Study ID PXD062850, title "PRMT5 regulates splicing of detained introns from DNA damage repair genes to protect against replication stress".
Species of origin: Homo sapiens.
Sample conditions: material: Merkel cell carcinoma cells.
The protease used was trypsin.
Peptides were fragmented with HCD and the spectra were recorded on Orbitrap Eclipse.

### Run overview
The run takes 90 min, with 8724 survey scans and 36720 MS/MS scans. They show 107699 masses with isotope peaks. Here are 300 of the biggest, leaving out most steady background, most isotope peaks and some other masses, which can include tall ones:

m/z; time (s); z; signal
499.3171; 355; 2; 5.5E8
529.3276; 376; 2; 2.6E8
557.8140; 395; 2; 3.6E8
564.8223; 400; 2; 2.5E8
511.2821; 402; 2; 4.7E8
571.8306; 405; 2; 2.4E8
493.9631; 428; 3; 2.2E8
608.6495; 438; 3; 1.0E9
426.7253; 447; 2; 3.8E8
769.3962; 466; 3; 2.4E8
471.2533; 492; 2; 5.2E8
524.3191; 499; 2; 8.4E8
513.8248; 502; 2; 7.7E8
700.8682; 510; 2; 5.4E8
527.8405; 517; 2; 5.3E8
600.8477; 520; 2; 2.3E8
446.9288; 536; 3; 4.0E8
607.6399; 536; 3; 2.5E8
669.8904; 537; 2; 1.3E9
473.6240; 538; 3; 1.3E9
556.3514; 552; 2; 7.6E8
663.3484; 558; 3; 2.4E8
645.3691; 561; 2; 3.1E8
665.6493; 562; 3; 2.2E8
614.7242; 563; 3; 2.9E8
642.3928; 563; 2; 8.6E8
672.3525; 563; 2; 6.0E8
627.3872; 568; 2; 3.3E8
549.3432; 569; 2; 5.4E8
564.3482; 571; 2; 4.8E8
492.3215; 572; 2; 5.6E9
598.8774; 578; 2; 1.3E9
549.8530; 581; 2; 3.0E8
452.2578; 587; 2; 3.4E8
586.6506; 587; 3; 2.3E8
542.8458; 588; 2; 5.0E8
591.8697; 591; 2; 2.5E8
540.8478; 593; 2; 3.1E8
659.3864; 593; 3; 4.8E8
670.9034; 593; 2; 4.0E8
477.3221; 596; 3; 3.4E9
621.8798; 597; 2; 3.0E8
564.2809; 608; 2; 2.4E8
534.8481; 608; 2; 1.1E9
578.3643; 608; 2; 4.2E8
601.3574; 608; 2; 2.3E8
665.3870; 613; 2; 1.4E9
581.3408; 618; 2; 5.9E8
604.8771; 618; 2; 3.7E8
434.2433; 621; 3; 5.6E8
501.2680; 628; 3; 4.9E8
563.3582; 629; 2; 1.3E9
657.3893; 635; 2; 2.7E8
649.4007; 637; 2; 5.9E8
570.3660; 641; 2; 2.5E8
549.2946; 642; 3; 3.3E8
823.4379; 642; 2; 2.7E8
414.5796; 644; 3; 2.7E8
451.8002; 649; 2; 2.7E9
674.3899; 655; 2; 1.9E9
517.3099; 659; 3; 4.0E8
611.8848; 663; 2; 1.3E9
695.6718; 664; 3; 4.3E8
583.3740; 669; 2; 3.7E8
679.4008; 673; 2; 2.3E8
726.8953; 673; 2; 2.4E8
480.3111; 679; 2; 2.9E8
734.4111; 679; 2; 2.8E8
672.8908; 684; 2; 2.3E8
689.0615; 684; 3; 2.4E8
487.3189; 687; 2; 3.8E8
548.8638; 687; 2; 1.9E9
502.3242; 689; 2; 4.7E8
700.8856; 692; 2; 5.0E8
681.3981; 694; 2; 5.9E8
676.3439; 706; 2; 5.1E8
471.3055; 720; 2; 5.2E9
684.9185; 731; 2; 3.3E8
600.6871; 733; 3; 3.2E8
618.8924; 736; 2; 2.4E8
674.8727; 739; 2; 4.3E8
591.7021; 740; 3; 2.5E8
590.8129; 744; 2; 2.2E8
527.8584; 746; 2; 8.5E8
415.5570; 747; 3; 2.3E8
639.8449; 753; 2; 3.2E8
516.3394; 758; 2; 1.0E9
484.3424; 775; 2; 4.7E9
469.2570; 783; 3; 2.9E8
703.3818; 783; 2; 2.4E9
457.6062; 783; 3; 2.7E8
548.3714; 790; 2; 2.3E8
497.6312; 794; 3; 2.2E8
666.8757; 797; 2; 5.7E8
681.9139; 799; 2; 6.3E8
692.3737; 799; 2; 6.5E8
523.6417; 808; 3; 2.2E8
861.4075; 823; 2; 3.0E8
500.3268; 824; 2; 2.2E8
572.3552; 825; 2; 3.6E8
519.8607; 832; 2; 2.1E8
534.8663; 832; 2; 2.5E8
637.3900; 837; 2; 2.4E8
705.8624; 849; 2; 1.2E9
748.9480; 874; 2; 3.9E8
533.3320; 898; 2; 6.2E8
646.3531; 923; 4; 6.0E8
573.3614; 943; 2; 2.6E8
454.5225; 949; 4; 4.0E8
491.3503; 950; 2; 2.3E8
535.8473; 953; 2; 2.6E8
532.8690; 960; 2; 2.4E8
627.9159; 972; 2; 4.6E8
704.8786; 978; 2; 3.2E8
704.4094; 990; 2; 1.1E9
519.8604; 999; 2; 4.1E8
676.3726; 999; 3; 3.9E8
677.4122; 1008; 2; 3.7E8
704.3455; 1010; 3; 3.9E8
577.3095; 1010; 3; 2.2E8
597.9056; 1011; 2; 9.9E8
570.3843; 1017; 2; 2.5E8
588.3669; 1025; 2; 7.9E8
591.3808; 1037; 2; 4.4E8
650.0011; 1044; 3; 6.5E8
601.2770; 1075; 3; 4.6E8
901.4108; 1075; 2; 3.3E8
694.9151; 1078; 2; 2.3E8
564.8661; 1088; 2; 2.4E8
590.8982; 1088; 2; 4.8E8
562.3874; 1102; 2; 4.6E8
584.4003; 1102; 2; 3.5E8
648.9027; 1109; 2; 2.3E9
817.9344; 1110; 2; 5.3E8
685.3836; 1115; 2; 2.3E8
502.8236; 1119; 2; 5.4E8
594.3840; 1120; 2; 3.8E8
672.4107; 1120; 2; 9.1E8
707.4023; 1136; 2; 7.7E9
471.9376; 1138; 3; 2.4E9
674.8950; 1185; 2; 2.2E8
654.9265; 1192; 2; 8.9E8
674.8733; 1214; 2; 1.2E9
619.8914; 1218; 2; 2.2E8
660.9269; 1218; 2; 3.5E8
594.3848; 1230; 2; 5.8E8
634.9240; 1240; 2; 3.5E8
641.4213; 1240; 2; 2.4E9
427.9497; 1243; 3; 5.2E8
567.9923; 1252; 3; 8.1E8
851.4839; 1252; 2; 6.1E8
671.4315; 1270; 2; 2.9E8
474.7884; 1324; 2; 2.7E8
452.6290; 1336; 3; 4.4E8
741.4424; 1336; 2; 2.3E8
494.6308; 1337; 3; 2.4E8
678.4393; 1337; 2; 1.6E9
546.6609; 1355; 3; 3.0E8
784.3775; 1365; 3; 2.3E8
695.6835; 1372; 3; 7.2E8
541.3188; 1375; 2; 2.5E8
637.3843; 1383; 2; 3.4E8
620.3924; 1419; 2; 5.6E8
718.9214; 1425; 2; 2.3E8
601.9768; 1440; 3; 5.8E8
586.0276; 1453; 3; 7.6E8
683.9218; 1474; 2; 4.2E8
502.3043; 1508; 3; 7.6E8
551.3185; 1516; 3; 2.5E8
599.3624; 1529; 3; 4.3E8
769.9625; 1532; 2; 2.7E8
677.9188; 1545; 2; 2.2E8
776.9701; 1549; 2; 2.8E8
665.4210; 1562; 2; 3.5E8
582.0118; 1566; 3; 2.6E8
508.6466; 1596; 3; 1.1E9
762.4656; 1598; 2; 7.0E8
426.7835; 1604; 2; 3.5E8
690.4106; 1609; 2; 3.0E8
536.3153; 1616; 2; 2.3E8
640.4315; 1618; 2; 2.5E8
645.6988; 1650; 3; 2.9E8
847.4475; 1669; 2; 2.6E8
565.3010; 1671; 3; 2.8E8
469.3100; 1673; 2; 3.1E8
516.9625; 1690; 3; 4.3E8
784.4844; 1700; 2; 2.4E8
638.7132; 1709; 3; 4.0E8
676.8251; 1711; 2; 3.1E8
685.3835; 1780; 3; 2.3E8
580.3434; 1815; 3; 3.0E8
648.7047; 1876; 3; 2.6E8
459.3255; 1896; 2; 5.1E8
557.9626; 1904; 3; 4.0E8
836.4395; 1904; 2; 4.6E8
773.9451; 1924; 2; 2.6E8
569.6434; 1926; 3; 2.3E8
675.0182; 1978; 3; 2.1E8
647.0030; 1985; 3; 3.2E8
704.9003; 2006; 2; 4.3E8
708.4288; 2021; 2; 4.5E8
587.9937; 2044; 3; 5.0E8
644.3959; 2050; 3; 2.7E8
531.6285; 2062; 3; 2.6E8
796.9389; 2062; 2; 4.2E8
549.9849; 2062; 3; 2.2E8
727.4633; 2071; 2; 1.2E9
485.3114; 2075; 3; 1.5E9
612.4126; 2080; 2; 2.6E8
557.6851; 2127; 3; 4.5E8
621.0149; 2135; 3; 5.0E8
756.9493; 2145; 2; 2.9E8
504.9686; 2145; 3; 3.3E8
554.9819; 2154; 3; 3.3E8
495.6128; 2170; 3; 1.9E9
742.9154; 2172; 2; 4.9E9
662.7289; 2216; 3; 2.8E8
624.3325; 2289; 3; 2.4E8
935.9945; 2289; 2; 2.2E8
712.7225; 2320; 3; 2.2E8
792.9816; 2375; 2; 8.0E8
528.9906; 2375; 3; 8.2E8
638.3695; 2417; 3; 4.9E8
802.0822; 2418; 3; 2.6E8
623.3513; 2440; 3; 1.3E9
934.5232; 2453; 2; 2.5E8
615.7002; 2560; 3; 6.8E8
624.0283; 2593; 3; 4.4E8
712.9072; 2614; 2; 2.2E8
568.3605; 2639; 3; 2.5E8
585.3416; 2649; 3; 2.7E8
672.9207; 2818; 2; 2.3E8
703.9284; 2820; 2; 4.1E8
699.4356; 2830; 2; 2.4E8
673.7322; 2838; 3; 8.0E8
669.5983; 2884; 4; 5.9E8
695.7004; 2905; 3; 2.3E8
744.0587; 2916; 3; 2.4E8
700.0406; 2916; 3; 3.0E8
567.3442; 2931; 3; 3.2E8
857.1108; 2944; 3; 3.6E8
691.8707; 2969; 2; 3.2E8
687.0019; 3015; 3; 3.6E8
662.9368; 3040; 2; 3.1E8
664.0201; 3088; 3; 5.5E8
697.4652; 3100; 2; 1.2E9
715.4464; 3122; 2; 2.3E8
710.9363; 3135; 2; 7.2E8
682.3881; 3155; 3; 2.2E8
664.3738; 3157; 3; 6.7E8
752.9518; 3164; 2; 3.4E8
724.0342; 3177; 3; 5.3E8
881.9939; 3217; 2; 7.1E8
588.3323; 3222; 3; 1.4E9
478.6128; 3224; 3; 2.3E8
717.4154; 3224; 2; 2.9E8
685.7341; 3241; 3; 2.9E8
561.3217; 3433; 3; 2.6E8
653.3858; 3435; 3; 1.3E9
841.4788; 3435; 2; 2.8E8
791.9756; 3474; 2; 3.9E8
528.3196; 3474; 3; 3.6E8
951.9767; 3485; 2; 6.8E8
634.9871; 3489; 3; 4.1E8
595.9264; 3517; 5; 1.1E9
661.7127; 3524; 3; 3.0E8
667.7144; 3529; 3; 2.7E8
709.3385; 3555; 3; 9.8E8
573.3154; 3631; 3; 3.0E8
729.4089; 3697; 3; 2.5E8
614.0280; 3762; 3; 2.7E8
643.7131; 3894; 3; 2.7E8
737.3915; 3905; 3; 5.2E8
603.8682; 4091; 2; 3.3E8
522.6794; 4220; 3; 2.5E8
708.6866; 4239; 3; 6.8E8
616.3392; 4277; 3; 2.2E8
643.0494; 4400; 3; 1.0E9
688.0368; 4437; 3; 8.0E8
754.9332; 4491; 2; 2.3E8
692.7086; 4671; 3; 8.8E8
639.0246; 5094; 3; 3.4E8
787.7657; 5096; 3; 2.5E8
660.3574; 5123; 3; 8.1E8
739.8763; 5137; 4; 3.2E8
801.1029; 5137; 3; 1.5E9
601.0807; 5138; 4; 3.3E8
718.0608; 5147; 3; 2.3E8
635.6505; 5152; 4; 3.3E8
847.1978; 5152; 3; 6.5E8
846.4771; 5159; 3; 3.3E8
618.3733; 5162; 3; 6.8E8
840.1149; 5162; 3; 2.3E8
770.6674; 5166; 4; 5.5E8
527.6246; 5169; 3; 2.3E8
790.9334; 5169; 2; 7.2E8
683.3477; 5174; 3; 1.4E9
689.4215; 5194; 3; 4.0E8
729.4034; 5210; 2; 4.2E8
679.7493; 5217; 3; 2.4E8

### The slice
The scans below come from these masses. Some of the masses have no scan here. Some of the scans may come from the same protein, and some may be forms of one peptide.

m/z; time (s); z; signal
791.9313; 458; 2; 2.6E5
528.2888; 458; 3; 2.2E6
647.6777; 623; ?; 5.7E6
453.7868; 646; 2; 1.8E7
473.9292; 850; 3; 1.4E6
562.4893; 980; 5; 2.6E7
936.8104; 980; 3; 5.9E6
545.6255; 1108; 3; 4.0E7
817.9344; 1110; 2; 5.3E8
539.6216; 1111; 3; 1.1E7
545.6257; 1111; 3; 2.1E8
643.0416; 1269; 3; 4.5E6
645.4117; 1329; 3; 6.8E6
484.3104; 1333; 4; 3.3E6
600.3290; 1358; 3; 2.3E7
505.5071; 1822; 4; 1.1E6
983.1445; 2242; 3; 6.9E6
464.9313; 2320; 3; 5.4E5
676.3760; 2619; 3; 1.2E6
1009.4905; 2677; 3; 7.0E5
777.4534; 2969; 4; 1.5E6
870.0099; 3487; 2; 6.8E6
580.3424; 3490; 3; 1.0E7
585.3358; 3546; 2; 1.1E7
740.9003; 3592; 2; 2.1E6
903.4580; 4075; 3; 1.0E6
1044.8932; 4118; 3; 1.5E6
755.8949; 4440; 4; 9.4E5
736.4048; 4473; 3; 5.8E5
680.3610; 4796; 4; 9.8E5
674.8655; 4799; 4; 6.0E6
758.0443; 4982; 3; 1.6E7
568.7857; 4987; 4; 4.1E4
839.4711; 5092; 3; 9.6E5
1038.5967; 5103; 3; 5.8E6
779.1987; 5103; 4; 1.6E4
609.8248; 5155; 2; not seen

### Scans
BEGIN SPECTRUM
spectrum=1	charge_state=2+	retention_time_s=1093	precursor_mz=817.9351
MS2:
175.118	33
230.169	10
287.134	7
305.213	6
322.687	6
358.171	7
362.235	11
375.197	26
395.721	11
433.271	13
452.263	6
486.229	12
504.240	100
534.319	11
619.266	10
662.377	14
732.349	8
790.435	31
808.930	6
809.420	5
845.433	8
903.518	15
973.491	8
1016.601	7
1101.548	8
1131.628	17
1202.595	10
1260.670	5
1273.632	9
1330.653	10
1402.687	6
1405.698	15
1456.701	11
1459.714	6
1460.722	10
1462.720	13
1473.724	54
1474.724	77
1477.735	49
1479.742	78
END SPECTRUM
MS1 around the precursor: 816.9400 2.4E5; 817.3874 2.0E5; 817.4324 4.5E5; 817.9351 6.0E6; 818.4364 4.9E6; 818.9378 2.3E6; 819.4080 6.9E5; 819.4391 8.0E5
Hits:
1) [TMTpro]-GATQQILDEAER | firm
Protein: T-complex protein 1 subunit beta (CCT2, P78371)
Peak annotations: 175.118 [y1] | 375.197 [y3] | 504.240 [y4] | 619.266 [y5] | 732.349 [y6] | 845.433 [y7] | 973.491 [y8] | 1101.548 [y9] | 1202.595 [y10] | 1273.632 [y11] | 362.235 [b1] | 433.271 [b2] | 534.319 [b3] | 662.377 [b4] | 790.435 [b5] | 903.518 [b6] | 1016.601 [b7] | 1131.628 [b8] | 1260.670 [b9] | 287.134 [y2-NH3] | 358.171 [y3-NH3] | 486.229 [y4-H2O] | 808.930 [parent-H2O 2+] | 809.420 [parent-NH3 2+] | 305.213 [intact tag]

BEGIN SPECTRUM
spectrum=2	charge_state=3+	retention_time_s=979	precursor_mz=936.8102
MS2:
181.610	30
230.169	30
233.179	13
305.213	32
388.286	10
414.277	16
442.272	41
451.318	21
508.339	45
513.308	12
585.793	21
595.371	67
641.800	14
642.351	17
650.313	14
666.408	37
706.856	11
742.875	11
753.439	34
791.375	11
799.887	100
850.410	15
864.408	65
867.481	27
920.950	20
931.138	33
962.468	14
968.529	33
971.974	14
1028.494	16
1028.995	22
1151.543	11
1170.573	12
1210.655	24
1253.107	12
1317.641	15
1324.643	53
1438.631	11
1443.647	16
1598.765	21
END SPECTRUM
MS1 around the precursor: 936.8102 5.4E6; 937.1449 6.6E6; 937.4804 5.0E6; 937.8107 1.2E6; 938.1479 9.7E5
Hits:
1) [TMTpro]-HAEQERDELADEITNSASGK[TMTpro] | firm
Protein: Myosin-10 (MYH10, P35580)
Peak annotations: 451.318 [y1] | 508.339 [y2] | 595.371 [y3] | 666.408 [y4] | 753.439 [y5] | 867.481 [y6] | 968.529 [y7] | 1210.655 [y9] | 442.272 [b1] | 513.308 [b2] | 642.351 [b3] | 1170.573 [b7] | 585.793 [b7 2+] | 650.313 [b8 2+] | 706.856 [b9 2+] | 1598.765 [b11] | 799.887 [b11 2+] | 864.408 [b12 2+] | 920.950 [b13 2+] | 1028.494 [b15 2+] | 641.800 [b8-NH3 2+] | 791.375 [b11-NH3 2+] | 962.468 [b14-H2O 2+] | 414.277 [a1] | 931.138 [parent-NH3 3+] | 305.213 [intact tag] | 1028.995 [b15 2+ 13C]

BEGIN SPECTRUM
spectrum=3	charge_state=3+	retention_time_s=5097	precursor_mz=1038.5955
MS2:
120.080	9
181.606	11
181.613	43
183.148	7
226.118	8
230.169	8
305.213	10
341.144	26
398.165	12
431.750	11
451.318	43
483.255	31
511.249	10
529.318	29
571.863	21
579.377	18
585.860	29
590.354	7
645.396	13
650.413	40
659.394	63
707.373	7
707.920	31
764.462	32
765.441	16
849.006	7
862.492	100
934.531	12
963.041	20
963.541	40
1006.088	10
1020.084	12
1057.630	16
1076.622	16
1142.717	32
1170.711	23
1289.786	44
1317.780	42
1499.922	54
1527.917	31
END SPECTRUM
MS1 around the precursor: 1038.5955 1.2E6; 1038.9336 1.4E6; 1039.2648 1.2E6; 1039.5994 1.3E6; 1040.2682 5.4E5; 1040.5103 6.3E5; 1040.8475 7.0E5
Hits:
1) [TMTpro]-ERPISLGIFPLPAGDGLLTPDAQK[TMTpro] | firm
Protein: C-Jun-amino-terminal kinase-interacting protein 4 (SPAG9, O60271)
Peak annotations: 451.318 [y1] | 579.377 [y2] | 650.413 [y3] | 765.441 [y4] | 862.492 [y5] | 431.750 [y5 2+] | 963.541 [y6] | 1076.622 [y7] | 590.354 [b2] | 1057.630 [b7] | 529.318 [b7 2+] | 1170.711 [b8] | 585.860 [b8 2+] | 1317.780 [b9] | 659.394 [b9 2+] | 707.920 [b10 2+] | 1527.917 [b11] | 764.462 [b11 2+] | 934.531 [b15 2+] | 963.041 [b16 2+] | 1020.084 [y17-H2O 2+] | 1142.717 [a8] | 1289.786 [a9] | 1499.922 [a11] | 226.118 [PAG internal] | 341.144 [PAGD internal] | 398.165 [PAGDG internal] | 511.249 [PAGDGL internal] | 120.080 [immonium F] | 305.213 [intact tag]

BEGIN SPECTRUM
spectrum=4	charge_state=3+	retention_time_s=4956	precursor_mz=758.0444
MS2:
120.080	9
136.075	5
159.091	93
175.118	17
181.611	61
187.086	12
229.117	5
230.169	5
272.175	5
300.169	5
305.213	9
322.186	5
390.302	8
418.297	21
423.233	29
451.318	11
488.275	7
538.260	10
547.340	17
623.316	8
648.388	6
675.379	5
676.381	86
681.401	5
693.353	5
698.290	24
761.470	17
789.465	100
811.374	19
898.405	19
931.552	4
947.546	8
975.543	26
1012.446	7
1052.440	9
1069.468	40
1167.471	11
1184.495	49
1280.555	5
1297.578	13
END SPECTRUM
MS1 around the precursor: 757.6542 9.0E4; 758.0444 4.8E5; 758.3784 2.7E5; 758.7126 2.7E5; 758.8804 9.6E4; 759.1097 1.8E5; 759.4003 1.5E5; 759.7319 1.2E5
Hits:
1) [TMTpro]-LEELWLDGNSLC[Carbamidomethyl]DTFR | firm
Protein: Nuclear RNA export factor 1 (NXF1, Q9UBU9)
Peak annotations: 175.118 [y1] | 322.186 [y2] | 423.233 [y3] | 538.260 [y4] | 698.290 [y5] | 811.374 [y6] | 898.405 [y7] | 1012.446 [y8] | 1069.468 [y9] | 1184.495 [y10] | 1297.578 [y11] | 418.297 [b1] | 547.340 [b2] | 676.381 [b3] | 789.465 [b4] | 975.543 [b5] | 1052.440 [y9-NH3] | 1167.471 [y10-NH3] | 1280.555 [y11-NH3] | 390.302 [a1] | 648.388 [a3] | 761.470 [a4] | 947.546 [a5] | 229.117 [LD internal] | 272.175 [LW-CO internal] | 300.169 [LW internal] | 120.080 [immonium F] | 159.091 [immonium W] | 305.213 [intact tag]

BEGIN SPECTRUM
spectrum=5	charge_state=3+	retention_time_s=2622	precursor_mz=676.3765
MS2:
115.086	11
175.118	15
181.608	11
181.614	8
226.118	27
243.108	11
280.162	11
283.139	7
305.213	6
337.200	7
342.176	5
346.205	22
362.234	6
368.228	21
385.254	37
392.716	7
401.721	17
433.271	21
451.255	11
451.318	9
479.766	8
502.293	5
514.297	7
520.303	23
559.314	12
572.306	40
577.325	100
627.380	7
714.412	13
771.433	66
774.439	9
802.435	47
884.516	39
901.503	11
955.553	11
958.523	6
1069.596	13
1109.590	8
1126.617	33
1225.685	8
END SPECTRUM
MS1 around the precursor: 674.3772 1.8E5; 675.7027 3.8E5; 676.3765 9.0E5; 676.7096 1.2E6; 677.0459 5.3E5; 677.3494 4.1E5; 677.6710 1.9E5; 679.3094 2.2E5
Hits:
1) [TMTpro]-GASGPQVGNALGSLEPLR | firm
Protein: Actin-related protein 5 (ACTR5, Q9H9F9)
Peak annotations: 175.118 [y1] | 385.254 [y3] | 514.297 [y4] | 627.380 [y5] | 714.412 [y6] | 771.433 [y7] | 884.516 [y8] | 955.553 [y9] | 1069.596 [y10] | 1126.617 [y11] | 1225.685 [y12] | 362.234 [b1] | 433.271 [b2] | 520.303 [b3] | 577.325 [b4] | 802.435 [b6] | 901.503 [b7] | 958.523 [b8] | 368.228 [y3-NH3] | 1109.590 [y11-NH3] | 502.293 [b3-H2O] | 559.314 [b4-H2O] | 774.439 [a6] | 226.118 [PQ internal] | 243.108 [GNA internal] | 283.139 [GPQ internal] | 342.176 [VGNA internal] | 305.213 [intact tag]

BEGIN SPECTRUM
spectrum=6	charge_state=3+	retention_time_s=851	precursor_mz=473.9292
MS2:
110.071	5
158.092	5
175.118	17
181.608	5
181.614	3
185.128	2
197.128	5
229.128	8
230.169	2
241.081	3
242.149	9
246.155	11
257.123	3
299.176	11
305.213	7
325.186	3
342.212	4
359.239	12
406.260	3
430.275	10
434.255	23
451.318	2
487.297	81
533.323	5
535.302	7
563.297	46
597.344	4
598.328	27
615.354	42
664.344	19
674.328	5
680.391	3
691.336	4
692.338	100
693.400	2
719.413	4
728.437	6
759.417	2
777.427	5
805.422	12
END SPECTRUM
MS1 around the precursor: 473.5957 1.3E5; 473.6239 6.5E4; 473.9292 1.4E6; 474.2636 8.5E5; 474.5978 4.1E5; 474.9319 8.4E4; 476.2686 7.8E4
Hits:
1) [TMTpro]-EEELQGALAR | firm
Protein: Myosin-10 (MYH10, P35580)
Peak annotations: 175.118 [y1] | 246.155 [y2] | 359.239 [y3] | 430.275 [y4] | 487.297 [y5] | 615.354 [y6] | 728.437 [y7] | 434.255 [b1] | 563.297 [b2] | 692.338 [b3] | 805.422 [b4] | 158.092 [y1-NH3] | 229.128 [y2-NH3] | 342.212 [y3-NH3] | 598.328 [y6-NH3] | 674.328 [b3-H2O] | 406.260 [a1] | 535.302 [a2] | 664.344 [a3] | 777.427 [a4] | 185.128 [AL internal] | 242.149 [LQ internal] | 257.123 [QGA internal] | 305.213 [intact tag]

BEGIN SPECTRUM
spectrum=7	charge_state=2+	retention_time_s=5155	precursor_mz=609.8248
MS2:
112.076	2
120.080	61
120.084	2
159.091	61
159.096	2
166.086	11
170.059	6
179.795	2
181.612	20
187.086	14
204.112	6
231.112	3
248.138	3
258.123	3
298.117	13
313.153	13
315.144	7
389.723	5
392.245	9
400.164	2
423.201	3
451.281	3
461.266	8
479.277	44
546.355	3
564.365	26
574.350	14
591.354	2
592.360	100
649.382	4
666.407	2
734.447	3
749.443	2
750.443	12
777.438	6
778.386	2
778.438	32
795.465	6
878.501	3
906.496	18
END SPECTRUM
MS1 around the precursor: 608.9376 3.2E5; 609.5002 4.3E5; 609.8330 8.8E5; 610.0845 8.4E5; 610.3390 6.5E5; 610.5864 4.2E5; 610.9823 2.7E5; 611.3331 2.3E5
Hits:
1) [TMTpro]-SSIWQFF | firm
Protein: C-Jun-amino-terminal kinase-interacting protein 4 (SPAG9, O60271)
Peak annotations: 166.086 [y1] | 313.153 [y2] | 392.245 [b1] | 479.277 [b2] | 592.360 [b3] | 778.438 [b4] | 906.496 [b5] | 423.201 [y3-H2O] | 461.266 [b2-H2O] | 574.350 [b3-H2O] | 451.281 [a2] | 564.365 [a3] | 750.443 [a4] | 878.501 [a5] | 315.144 [WQ internal] | 120.080 [immonium F] | 159.091 [immonium W]

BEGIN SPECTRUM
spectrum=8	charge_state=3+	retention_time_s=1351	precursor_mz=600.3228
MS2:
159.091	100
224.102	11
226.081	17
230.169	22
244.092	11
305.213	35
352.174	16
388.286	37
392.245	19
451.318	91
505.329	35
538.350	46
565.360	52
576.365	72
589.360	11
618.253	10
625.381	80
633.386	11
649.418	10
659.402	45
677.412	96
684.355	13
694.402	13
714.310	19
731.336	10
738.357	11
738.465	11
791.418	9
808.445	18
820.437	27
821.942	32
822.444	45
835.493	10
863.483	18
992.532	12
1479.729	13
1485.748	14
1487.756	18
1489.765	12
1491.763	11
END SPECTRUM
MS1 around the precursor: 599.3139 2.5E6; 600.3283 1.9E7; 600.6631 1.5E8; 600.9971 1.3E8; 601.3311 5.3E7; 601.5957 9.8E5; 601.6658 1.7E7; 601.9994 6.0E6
Hits:
1) QDLM[Oxidation]NIAGTTLSSK[TMTpro] | firm
Protein: T-complex protein 1 subunit beta (CCT2, P78371)
Peak annotations: 451.318 [y1] | 538.350 [y2] | 625.381 [y3] | 738.465 [y4] | 244.092 [b2] | 618.253 [b5] | 731.336 [b6] | 226.081 [b2-H2O] | 714.310 [b6-NH3] | 305.213 [intact tag]

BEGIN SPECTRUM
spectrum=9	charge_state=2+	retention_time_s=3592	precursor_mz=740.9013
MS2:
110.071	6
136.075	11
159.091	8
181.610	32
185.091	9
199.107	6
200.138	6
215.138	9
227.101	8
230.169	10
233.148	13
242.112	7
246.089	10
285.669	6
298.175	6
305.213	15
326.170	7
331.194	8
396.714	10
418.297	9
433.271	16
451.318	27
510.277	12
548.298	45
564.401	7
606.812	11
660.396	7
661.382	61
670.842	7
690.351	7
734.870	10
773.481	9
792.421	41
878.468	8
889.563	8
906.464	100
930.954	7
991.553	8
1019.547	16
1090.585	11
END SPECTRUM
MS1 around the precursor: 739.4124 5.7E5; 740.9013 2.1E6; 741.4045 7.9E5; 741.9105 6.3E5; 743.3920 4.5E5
Hits:
1) [TMTpro]-QDLMNIAGTTL | firm
Protein: T-complex protein 1 subunit beta (CCT2, P78371)
Peak annotations: 233.148 [y2] | 433.271 [b1] | 548.298 [b2] | 661.382 [b3] | 792.421 [b4] | 906.464 [b5] | 1019.547 [b6] | 1090.585 [b7] | 215.138 [y2-H2O] | 878.468 [a5] | 991.553 [a6] | 246.089 [MN internal] | 305.213 [intact tag]

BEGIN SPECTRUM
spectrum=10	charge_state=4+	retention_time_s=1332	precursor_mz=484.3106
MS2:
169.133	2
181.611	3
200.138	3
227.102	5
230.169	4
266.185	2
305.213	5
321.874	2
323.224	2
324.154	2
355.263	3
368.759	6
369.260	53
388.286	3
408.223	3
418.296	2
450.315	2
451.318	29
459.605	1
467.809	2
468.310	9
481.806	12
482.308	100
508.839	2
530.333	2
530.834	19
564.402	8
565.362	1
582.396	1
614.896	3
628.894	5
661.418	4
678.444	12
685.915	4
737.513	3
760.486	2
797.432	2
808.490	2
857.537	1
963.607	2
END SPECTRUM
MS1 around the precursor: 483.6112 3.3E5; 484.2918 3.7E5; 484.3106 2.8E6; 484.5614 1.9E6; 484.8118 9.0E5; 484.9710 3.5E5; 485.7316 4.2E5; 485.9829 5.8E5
Hits:
1) [TMTpro]-K[TMTpro]PEPPVNLK[TMTpro] | firm
Protein: C-Jun-amino-terminal kinase-interacting protein 4 (SPAG9, O60271)
Peak annotations: 451.318 [y1] | 564.402 [y2] | 678.444 [y3] | 737.513 [b1] | 369.260 [b1 2+] | 963.607 [b3] | 482.308 [b3 2+] | 530.834 [b4 2+] | 628.894 [b6 2+] | 685.915 [b7 2+] | 661.418 [y3-NH3] | 760.486 [y4-NH3] | 857.537 [y5-NH3] | 227.102 [PE internal] | 324.154 [PEP internal] | 408.223 [PPVN internal] | 305.213 [intact tag]

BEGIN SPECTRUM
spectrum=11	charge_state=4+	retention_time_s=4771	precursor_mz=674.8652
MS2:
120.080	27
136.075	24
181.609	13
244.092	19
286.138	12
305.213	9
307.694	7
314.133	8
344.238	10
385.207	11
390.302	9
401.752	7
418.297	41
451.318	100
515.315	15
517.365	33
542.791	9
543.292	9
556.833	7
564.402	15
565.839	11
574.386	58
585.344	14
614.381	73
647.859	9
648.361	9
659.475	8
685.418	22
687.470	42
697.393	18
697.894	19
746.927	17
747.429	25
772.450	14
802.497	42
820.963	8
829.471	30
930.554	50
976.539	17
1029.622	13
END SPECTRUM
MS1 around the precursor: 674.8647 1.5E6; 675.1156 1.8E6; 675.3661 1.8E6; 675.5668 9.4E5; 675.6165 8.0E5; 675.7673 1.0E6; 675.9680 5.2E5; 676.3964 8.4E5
Hits:
1) [TMTpro]-IVGLDQVTGMTETAFGSAYK[TMTpro] | firm
Protein: Myosin-10 (MYH10, P35580)
Peak annotations: 451.318 [y1] | 614.381 [y2] | 307.694 [y2 2+] | 685.418 [y3] | 772.450 [y4] | 829.471 [y5] | 976.539 [y6] | 418.297 [b1] | 517.365 [b2] | 574.386 [b3] | 687.470 [b4] | 802.497 [b5] | 930.554 [b6] | 1029.622 [b7] | 390.302 [a1] | 659.475 [a4] | 244.092 [DQ internal] | 286.138 [GLD internal] | 385.207 [VGLD internal] | 120.080 [immonium F] | 136.075 [immonium Y] | 305.213 [intact tag]

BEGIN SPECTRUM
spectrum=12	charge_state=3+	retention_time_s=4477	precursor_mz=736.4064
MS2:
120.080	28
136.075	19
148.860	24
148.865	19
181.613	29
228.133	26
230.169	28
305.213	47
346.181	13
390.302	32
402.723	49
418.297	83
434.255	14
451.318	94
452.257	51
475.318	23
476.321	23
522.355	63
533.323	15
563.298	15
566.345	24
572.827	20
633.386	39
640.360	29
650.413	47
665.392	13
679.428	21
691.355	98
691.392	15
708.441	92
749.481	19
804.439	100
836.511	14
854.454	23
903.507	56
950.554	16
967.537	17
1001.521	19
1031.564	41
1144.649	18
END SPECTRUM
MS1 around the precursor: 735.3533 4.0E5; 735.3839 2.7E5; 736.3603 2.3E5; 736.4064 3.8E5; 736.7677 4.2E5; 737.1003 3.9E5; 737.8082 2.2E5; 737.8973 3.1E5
Hits:
1) [TMTpro]-LADSYLDEGFLLDK[TMTpro] | firm
Protein: T-complex protein 1 subunit beta (CCT2, P78371)
Peak annotations: 451.318 [y1] | 566.345 [y2] | 679.428 [y3] | 418.297 [b1] | 691.392 [b4] | 854.454 [b5] | 967.537 [b6] | 390.302 [a1] | 120.080 [immonium F] | 136.075 [immonium Y] | 305.213 [intact tag]

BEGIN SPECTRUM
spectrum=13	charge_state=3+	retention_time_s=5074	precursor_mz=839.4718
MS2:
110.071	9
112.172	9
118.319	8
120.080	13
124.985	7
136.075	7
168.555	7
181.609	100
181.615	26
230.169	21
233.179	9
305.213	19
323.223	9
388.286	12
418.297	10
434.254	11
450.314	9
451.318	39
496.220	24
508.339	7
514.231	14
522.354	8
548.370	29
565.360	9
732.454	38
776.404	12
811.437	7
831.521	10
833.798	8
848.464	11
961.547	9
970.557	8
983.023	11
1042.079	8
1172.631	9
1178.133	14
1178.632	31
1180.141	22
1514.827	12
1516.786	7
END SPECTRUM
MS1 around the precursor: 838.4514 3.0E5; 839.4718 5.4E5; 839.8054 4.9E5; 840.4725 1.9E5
Hits:
1) [TMTpro]-EVENLILENTQLLETK[TMTpro] and a sodium ion in place of a proton (+21.982 Da), position not fixed by the fragments | speculative
2) [TMTpro]-LTQQLEEERIQHQQK[TMTpro] | speculative
Another sequence also explains some of the peaks.
Protein: C-Jun-amino-terminal kinase-interacting protein 4 (SPAG9, O60271), if the peptide is right
Peak annotations under the best match: 451.318 [y1] | 1514.827 [y10] | 1042.079 [y15 2+] | 434.254 [b1] | 776.404 [b4] | 833.798 [parent-NH3 3+] | 305.213 [intact tag]

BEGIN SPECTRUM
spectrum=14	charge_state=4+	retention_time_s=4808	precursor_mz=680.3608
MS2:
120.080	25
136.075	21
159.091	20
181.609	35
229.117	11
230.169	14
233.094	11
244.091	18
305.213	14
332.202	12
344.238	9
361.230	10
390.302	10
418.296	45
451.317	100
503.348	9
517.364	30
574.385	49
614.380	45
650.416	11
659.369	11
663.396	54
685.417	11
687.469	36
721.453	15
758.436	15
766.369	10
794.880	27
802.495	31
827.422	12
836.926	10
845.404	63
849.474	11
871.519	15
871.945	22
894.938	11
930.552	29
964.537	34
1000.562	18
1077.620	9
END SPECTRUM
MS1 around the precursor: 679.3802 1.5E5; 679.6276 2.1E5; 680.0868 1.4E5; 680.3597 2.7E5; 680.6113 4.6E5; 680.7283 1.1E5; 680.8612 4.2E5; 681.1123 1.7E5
Relative to scan 11, the neutral mass is about 21.98 Da heavier. The peaks in common include scan 11's b2, b3, b4, b5, b6, y1, y2 and y3.
Hits:
1) [TMTpro]-IVGLDQVTGMTETAFGSAYK[TMTpro], carrying a sodium ion in place of a proton (+21.982 Da) at an undetermined site | good
Protein: Myosin-10 (MYH10, P35580)
Peak annotations: 451.317 [y1] | 614.380 [y2] | 685.417 [y3] | 766.369 [y11 2+] | 794.880 [y12 2+] | 845.404 [y13 2+] | 894.938 [y14 2+] | 418.296 [b1] | 517.364 [b2] | 574.385 [b3] | 687.469 [b4] | 802.495 [b5] | 930.552 [b6] | 390.302 [a1] | 229.117 [LD internal] | 233.094 [MT internal] | 244.091 [DQ internal] | 120.080 [immonium F] | 136.075 [immonium Y] | 305.213 [intact tag]

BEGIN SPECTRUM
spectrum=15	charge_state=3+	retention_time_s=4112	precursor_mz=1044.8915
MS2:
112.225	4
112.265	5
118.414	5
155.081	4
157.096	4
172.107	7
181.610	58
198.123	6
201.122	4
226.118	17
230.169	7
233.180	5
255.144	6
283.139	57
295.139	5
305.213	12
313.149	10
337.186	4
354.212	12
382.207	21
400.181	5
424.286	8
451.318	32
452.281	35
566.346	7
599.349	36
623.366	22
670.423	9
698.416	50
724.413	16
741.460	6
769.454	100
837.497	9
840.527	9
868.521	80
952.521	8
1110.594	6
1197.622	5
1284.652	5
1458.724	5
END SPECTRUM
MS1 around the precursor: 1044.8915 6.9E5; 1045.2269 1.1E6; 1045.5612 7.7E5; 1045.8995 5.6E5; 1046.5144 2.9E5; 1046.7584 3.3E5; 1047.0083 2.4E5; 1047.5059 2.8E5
Hits:
1) [TMTpro]-FFVAVPGQVISPQSSSSGTDLTGDK[TMTpro] | firm
Protein: C-Jun-amino-terminal kinase-interacting protein 4 (SPAG9, O60271)
Peak annotations: 451.318 [y1] | 566.346 [y2] | 623.366 [y3] | 724.413 [y4] | 837.497 [y5] | 952.521 [y6] | 1110.594 [y8] | 1197.622 [y9] | 1284.652 [y10] | 1458.724 [y12] | 452.281 [b1] | 599.349 [b2] | 698.416 [b3] | 769.454 [b4] | 868.521 [b5] | 424.286 [a1] | 670.423 [a3] | 741.460 [a4] | 840.527 [a5] | 155.081 [PG internal] | 198.123 [PQ-CO internal] | 201.122 [IS internal] | 226.118 [PQ internal] | 283.139 [PGQ internal] | 295.139 [SPQ-H2O internal] | 313.149 [SPQ internal] | 382.207 [VPGQ internal] | 400.181 [SPQS internal] | 305.213 [intact tag]

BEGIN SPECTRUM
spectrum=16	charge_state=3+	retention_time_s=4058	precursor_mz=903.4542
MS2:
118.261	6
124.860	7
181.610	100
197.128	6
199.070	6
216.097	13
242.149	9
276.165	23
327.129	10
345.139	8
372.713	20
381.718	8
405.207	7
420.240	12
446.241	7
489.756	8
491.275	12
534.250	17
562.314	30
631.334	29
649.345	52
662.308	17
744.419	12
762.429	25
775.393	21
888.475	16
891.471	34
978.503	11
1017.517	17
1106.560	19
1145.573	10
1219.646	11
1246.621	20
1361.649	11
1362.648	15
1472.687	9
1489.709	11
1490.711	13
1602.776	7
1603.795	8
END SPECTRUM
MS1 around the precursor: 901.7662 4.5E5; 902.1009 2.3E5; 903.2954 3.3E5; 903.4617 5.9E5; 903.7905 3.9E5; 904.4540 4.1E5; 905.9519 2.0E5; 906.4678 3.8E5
Hits:
1) [TMTpro]-DAASLESQLQDTQELLQEETR | firm
Protein: Myosin-10 (MYH10, P35580)
Peak annotations: 276.165 [y2] | 405.207 [y3] | 534.250 [y4] | 662.308 [y5] | 775.393 [y6] | 888.475 [y7] | 1017.517 [y8] | 1145.573 [y9] | 1246.621 [y10] | 1361.649 [y11] | 1489.709 [y12] | 420.240 [b1] | 491.275 [b2] | 562.314 [b3] | 649.345 [b4] | 762.429 [b5] | 891.471 [b6] | 978.503 [b7] | 1106.560 [b8] | 1219.646 [b9] | 1472.687 [y12-NH3] | 631.334 [b4-H2O] | 744.419 [b5-H2O] | 216.097 [SQ internal] | 242.149 [QL internal] | 327.129 [ESQ-H2O internal] | 345.139 [ESQ internal] | 1362.648 [y11 13C] | 1490.711 [y12 13C]

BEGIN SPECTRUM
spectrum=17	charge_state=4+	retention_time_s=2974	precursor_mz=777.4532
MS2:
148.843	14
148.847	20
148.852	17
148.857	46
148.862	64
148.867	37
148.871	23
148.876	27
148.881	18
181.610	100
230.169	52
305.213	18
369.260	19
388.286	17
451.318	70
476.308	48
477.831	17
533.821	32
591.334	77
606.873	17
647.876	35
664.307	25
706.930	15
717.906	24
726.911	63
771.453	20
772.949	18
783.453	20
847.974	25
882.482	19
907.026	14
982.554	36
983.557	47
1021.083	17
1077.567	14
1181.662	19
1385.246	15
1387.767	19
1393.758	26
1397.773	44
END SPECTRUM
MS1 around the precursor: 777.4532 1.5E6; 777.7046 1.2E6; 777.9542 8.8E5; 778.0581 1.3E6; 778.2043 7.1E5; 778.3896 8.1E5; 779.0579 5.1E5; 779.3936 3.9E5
Hits:
1) [TMTpro]-K[TMTpro]VDDDLGTIESLEEAK[TMTpro]K[TMTpro] | firm
Protein: Myosin-10 (MYH10, P35580)
Peak annotations: 451.318 [y1] | 477.831 [y3 2+] | 606.873 [y5 2+] | 706.930 [y7 2+] | 771.453 [y8 2+] | 907.026 [y11 2+] | 1021.083 [y13 2+] | 369.260 [b1 2+] | 476.308 [b3 2+] | 533.821 [b4 2+] | 1181.662 [b5] | 591.334 [b5 2+] | 647.876 [b6 2+] | 726.911 [b8 2+] | 783.453 [b9 2+] | 847.974 [b10 2+] | 717.906 [b8-H2O 2+] | 882.482 [b11-H2O 2+] | 772.949 [parent-H2O 4+] | 305.213 [intact tag]

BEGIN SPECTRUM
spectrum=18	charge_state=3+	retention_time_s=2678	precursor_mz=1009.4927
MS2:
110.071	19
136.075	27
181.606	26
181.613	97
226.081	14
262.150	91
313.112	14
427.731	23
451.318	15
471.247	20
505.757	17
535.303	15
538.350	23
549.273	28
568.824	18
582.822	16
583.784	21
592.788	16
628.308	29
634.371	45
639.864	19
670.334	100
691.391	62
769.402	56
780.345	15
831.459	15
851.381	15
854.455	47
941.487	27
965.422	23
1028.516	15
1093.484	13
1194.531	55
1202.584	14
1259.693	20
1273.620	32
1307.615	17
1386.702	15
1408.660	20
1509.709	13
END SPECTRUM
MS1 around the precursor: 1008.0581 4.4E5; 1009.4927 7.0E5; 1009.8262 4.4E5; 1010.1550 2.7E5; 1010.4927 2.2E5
Hits:
1) [TMTpro]-ETVGYSSSSALMTTLTQNASSSAADSR | good
Protein: Inhibitor of growth protein 3 (ING3, Q9NXR8)
Peak annotations: 262.150 [y2] | 780.345 [y8] | 851.381 [y9] | 965.422 [y10] | 1093.484 [y11] | 1194.531 [y12] | 1307.615 [y13] | 1408.660 [y14] | 1509.709 [y15] | 535.303 [b2] | 634.371 [b3] | 691.391 [b4] | 854.455 [b5] | 941.487 [b6] | 1028.516 [b7] | 1202.584 [b9] | 1273.620 [b10] | 1386.702 [b11] | 136.075 [immonium Y]

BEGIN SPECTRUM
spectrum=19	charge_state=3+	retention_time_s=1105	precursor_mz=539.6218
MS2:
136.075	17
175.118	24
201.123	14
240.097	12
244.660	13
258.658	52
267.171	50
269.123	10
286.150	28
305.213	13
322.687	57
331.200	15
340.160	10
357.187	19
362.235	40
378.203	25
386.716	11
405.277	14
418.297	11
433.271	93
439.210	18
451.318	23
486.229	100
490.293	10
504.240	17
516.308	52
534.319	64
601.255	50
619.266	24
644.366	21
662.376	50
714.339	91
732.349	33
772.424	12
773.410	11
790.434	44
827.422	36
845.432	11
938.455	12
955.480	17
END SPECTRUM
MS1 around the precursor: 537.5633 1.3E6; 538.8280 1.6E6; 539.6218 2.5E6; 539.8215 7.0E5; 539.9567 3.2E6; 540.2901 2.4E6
Hits: none found

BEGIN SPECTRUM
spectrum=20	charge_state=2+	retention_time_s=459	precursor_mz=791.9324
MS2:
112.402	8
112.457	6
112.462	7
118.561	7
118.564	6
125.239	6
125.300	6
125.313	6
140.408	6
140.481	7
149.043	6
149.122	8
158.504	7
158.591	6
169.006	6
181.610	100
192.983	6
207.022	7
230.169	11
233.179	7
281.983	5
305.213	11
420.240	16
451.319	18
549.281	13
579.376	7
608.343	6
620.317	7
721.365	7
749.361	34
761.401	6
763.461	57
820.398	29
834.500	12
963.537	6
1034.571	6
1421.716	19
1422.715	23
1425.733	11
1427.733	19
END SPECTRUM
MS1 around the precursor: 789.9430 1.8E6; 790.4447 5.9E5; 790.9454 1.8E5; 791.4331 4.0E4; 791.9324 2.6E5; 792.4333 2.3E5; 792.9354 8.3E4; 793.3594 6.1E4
Hits:
1) [TMTpro]-DEAEAPSQK[TMTpro] | firm
Protein: DNA repair protein XRCC1 (XRCC1, P18887)
Peak annotations: 451.319 [y1] | 579.376 [y2] | 763.461 [y4] | 834.500 [y5] | 963.537 [y6] | 1034.571 [y7] | 420.240 [b1] | 549.281 [b2] | 620.317 [b3] | 749.361 [b4] | 820.398 [b5] | 721.365 [a4] | 305.213 [intact tag]

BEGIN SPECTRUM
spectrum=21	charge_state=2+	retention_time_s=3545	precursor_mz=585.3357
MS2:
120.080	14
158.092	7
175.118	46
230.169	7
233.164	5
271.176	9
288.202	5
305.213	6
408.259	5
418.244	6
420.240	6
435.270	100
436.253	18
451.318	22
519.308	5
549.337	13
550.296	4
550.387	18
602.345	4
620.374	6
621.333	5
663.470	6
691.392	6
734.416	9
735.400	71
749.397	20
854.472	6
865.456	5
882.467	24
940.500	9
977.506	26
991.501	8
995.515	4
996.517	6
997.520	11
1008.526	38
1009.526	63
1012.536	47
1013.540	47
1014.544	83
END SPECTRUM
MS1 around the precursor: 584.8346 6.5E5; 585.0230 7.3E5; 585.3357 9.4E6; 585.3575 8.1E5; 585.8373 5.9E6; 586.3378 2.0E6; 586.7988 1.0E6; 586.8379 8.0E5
Hits:
1) [TMTpro]-MLADFLR | fair
2) [TMTpro]-MIADFLR | speculative
I/L variants: identical fragment masses.
Protein: Regulation of nuclear pre-mRNA domain-containing protein 1A (RPRD1A, Q96P16) (or a close relative)
Peak annotations under the best match: 175.118 [y1] | 288.202 [y2] | 435.270 [y3] | 550.296 [y4] | 621.333 [y5] | 734.416 [y6] | 436.253 [b1] | 549.337 [b2] | 620.374 [b3] | 735.400 [b4] | 882.467 [b5] | 158.092 [y1-NH3] | 271.176 [y2-NH3] | 418.244 [y3-NH3] | 408.259 [a1] | 854.472 [a5] | 120.080 [immonium F] | 305.213 [intact tag]

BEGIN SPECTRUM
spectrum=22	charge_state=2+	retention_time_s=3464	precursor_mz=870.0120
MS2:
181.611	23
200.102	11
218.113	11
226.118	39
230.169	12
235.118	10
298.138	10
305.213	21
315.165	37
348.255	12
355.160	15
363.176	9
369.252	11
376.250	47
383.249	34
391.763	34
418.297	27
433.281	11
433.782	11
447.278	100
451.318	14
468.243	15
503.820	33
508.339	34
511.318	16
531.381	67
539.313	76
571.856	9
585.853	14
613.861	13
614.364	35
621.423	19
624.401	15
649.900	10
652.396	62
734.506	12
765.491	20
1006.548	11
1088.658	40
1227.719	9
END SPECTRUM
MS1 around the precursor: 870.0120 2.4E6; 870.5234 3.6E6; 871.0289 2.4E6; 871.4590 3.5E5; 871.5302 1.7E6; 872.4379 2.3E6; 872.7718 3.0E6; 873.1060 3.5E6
Hits:
1) [TMTpro]-LLPHQLYGVVPQA | firm
Protein: DNA repair protein XRCC1 (XRCC1, P18887)
Peak annotations: 218.113 [y2] | 315.165 [y3] | 418.297 [b1] | 531.381 [b2] | 765.491 [b4] | 503.820 [b6 2+] | 613.861 [b8 2+] | 200.102 [y2-H2O] | 298.138 [y3-NH3] | 363.176 [PHQ internal] | 305.213 [intact tag]

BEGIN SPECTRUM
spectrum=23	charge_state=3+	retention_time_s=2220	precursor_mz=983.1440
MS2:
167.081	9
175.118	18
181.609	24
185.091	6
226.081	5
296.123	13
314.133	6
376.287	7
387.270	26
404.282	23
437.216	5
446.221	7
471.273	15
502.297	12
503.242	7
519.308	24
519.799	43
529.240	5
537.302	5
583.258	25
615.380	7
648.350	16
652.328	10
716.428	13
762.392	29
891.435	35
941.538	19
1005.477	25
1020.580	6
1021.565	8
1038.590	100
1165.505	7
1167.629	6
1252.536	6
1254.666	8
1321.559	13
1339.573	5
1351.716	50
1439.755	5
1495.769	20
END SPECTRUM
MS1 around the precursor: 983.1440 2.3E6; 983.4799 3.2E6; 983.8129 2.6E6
Hits:
1) [TMTpro]-VDENENC[Carbamidomethyl]SSLGSPSEPPQTLDLVR | firm
Protein: Regulation of nuclear pre-mRNA domain-containing protein 1A (RPRD1A, Q96P16)
Peak annotations: 175.118 [y1] | 387.270 [y3] | 502.297 [y4] | 615.380 [y5] | 716.428 [y6] | 941.538 [y8] | 471.273 [y8 2+] | 1038.590 [y9] | 519.799 [y9 2+] | 1167.629 [y10] | 1254.666 [y11] | 1351.716 [y12] | 1495.769 [y14] | 404.282 [b1] | 519.308 [b2] | 648.350 [b3] | 762.392 [b4] | 891.435 [b5] | 1005.477 [b6] | 1165.505 [b7] | 1252.536 [b8] | 1339.573 [b9] | 1020.580 [y9-H2O] | 1021.565 [y9-NH3] | 1321.559 [b9-H2O] | 376.287 [a1] | 167.081 [SP-H2O internal] | 185.091 [SP internal] | 296.123 [PSE-H2O internal] | 314.133 [PSE internal] | 537.302 [PPQTL internal] | 652.328 [PPQTLD internal]

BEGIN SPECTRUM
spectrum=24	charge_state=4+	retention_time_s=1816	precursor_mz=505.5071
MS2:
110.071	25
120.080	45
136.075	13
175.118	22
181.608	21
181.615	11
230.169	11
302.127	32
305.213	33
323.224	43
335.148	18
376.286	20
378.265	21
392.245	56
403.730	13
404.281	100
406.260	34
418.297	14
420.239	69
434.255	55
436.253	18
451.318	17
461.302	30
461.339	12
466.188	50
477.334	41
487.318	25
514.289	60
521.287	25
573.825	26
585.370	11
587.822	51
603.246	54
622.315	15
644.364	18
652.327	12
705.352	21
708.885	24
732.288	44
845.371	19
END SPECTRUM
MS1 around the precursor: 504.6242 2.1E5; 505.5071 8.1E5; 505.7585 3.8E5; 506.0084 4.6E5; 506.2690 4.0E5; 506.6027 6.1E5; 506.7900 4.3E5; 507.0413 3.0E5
Hits: no peptide assigned

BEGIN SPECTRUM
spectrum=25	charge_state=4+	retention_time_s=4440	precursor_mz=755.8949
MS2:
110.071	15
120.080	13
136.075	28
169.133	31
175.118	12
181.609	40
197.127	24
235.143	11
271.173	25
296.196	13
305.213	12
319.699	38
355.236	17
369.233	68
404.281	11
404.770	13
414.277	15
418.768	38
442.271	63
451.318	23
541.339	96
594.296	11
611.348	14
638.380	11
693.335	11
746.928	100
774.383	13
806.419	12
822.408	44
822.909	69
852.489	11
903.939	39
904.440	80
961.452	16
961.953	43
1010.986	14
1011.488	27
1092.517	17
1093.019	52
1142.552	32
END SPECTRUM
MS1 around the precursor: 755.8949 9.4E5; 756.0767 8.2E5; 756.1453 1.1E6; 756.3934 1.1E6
Hits: none found

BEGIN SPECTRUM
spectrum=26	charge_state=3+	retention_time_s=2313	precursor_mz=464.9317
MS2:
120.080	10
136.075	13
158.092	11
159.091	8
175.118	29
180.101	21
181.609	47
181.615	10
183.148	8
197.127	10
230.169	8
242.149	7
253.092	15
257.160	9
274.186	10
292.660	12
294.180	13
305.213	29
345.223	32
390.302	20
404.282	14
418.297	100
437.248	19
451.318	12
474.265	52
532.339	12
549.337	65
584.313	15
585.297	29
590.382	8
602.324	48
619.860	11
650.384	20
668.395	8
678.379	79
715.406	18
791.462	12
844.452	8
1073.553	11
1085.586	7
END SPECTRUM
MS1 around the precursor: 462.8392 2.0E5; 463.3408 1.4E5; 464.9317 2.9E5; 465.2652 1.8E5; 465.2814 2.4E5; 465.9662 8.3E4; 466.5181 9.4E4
Hits:
1) [TMTpro]-LMELQEAVR | firm
Protein: C-Jun-amino-terminal kinase-interacting protein 4 (SPAG9, O60271) (or a close relative)
Peak annotations: 175.118 [y1] | 274.186 [y2] | 345.223 [y3] | 474.265 [y4] | 602.324 [y5] | 715.406 [y6] | 844.452 [y7] | 418.297 [b1] | 549.337 [b2] | 678.379 [b3] | 791.462 [b4] | 158.092 [y1-NH3] | 257.160 [y2-NH3] | 584.313 [y5-H2O] | 585.297 [y5-NH3] | 292.660 [y5-H2O 2+] | 390.302 [a1] | 650.384 [a3] | 242.149 [LQ internal] | 305.213 [intact tag]

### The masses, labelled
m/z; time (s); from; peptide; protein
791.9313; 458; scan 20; [TMTpro]-DEAEAPSQK[TMTpro]; XRCC1
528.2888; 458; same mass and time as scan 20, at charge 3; [TMTpro]-DEAEAPSQK[TMTpro]; XRCC1
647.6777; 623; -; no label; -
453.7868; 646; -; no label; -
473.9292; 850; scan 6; [TMTpro]-EEELQGALAR; MYH10
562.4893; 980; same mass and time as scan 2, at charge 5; [TMTpro]-HAEQERDELADEITNSASGK[TMTpro]; MYH10
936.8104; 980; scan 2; [TMTpro]-HAEQERDELADEITNSASGK[TMTpro]; MYH10
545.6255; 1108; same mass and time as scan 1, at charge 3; [TMTpro]-GATQQILDEAER; CCT2
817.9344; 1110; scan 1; [TMTpro]-GATQQILDEAER; CCT2
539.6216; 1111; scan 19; no label; -
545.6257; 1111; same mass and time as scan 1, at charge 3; [TMTpro]-GATQQILDEAER; CCT2
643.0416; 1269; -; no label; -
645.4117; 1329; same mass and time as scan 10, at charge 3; [TMTpro]-K[TMTpro]PEPPVNLK[TMTpro]; SPAG9
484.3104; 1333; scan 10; [TMTpro]-K[TMTpro]PEPPVNLK[TMTpro]; SPAG9
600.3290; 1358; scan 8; QDLM[Oxidation]NIAGTTLSSK[TMTpro]; CCT2
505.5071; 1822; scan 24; no label; -
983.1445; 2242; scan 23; [TMTpro]-VDENENC[Carbamidomethyl]SSLGSPSEPPQTLDLVR; RPRD1A
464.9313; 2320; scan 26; [TMTpro]-LMELQEAVR; SPAG9 (or a close relative)
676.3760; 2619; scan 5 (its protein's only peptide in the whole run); [TMTpro]-GASGPQVGNALGSLEPLR; ACTR5 (rests on one peptide)
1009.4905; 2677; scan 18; [TMTpro]-ETVGYSSSSALMTTLTQNASSSAADSR; ING3
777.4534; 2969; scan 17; [TMTpro]-K[TMTpro]VDDDLGTIESLEEAK[TMTpro]K[TMTpro]; MYH10
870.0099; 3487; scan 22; [TMTpro]-LLPHQLYGVVPQA; XRCC1
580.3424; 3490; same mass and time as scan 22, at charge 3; [TMTpro]-LLPHQLYGVVPQA; XRCC1
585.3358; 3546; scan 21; [TMTpro]-MLADFLR (I or L uncertain); RPRD1A (or a close relative)
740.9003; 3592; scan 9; [TMTpro]-QDLMNIAGTTL; CCT2
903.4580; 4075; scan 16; [TMTpro]-DAASLESQLQDTQELLQEETR; MYH10
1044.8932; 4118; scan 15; [TMTpro]-FFVAVPGQVISPQSSSSGTDLTGDK[TMTpro]; SPAG9
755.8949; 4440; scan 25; no label; -
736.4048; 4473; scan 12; [TMTpro]-LADSYLDEGFLLDK[TMTpro]; CCT2
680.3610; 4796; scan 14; [TMTpro]-IVGLDQVTGMTETAFGSAYK[TMTpro], carrying a sodium ion in place of a proton (+21.982 Da) at an undetermined site; MYH10
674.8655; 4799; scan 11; [TMTpro]-IVGLDQVTGMTETAFGSAYK[TMTpro]; MYH10
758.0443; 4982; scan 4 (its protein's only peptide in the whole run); [TMTpro]-LEELWLDGNSLC[Carbamidomethyl]DTFR; NXF1 (rests on one peptide)
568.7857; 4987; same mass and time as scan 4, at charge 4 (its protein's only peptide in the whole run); [TMTpro]-LEELWLDGNSLC[Carbamidomethyl]DTFR; NXF1 (rests on one peptide)
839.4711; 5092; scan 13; [TMTpro]-EVENLILENTQLLETK[TMTpro] + a sodium ion in place of a proton (+21.982 Da) (site open) (only a guess); SPAG9, if the peptide is right
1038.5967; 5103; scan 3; [TMTpro]-ERPISLGIFPLPAGDGLLTPDAQK[TMTpro]; SPAG9
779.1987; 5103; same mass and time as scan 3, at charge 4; [TMTpro]-ERPISLGIFPLPAGDGLLTPDAQK[TMTpro]; SPAG9
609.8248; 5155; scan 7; [TMTpro]-SSIWQFF; SPAG9

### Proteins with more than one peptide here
- Scans 1, 8, 9 and 12: 4 peptides of T-complex protein 1 subunit beta (CCT2, P78371). These scans cover residues 157-170, 209-222 and 377-388 of its 535 residues.
- Scans 2, 6, 11, 14, 16 and 17: 5 peptides of Myosin-10 (MYH10, P35580). These scans cover residues 625-644, 1089-1098, 1309-1329, 1379-1395 and 1705-1724 of its 1976 residues.
- Scans 3, 7, 10, 15 and 26: 5 peptides of C-Jun-amino-terminal kinase-interacting protein 4 (SPAG9, O60271). These scans cover residues 199-222, 522-530, 550-556, 569-577 and 1228-1252 of its 1321 residues. 1 of the peptides could also come from a close relative. Scan 13 may belong here too.
- Scans 20 and 22: 2 peptides of DNA repair protein XRCC1 (XRCC1, P18887). These scans cover residues 156-164 and 621-633 of its 633 residues.
- Scans 21 and 23: 2 peptides of Regulation of nuclear pre-mRNA domain-containing protein 1A (RPRD1A, Q96P16). These scans cover residues 145-168 and 243-249 of its 312 residues. 1 of the peptides could also come from a close relative.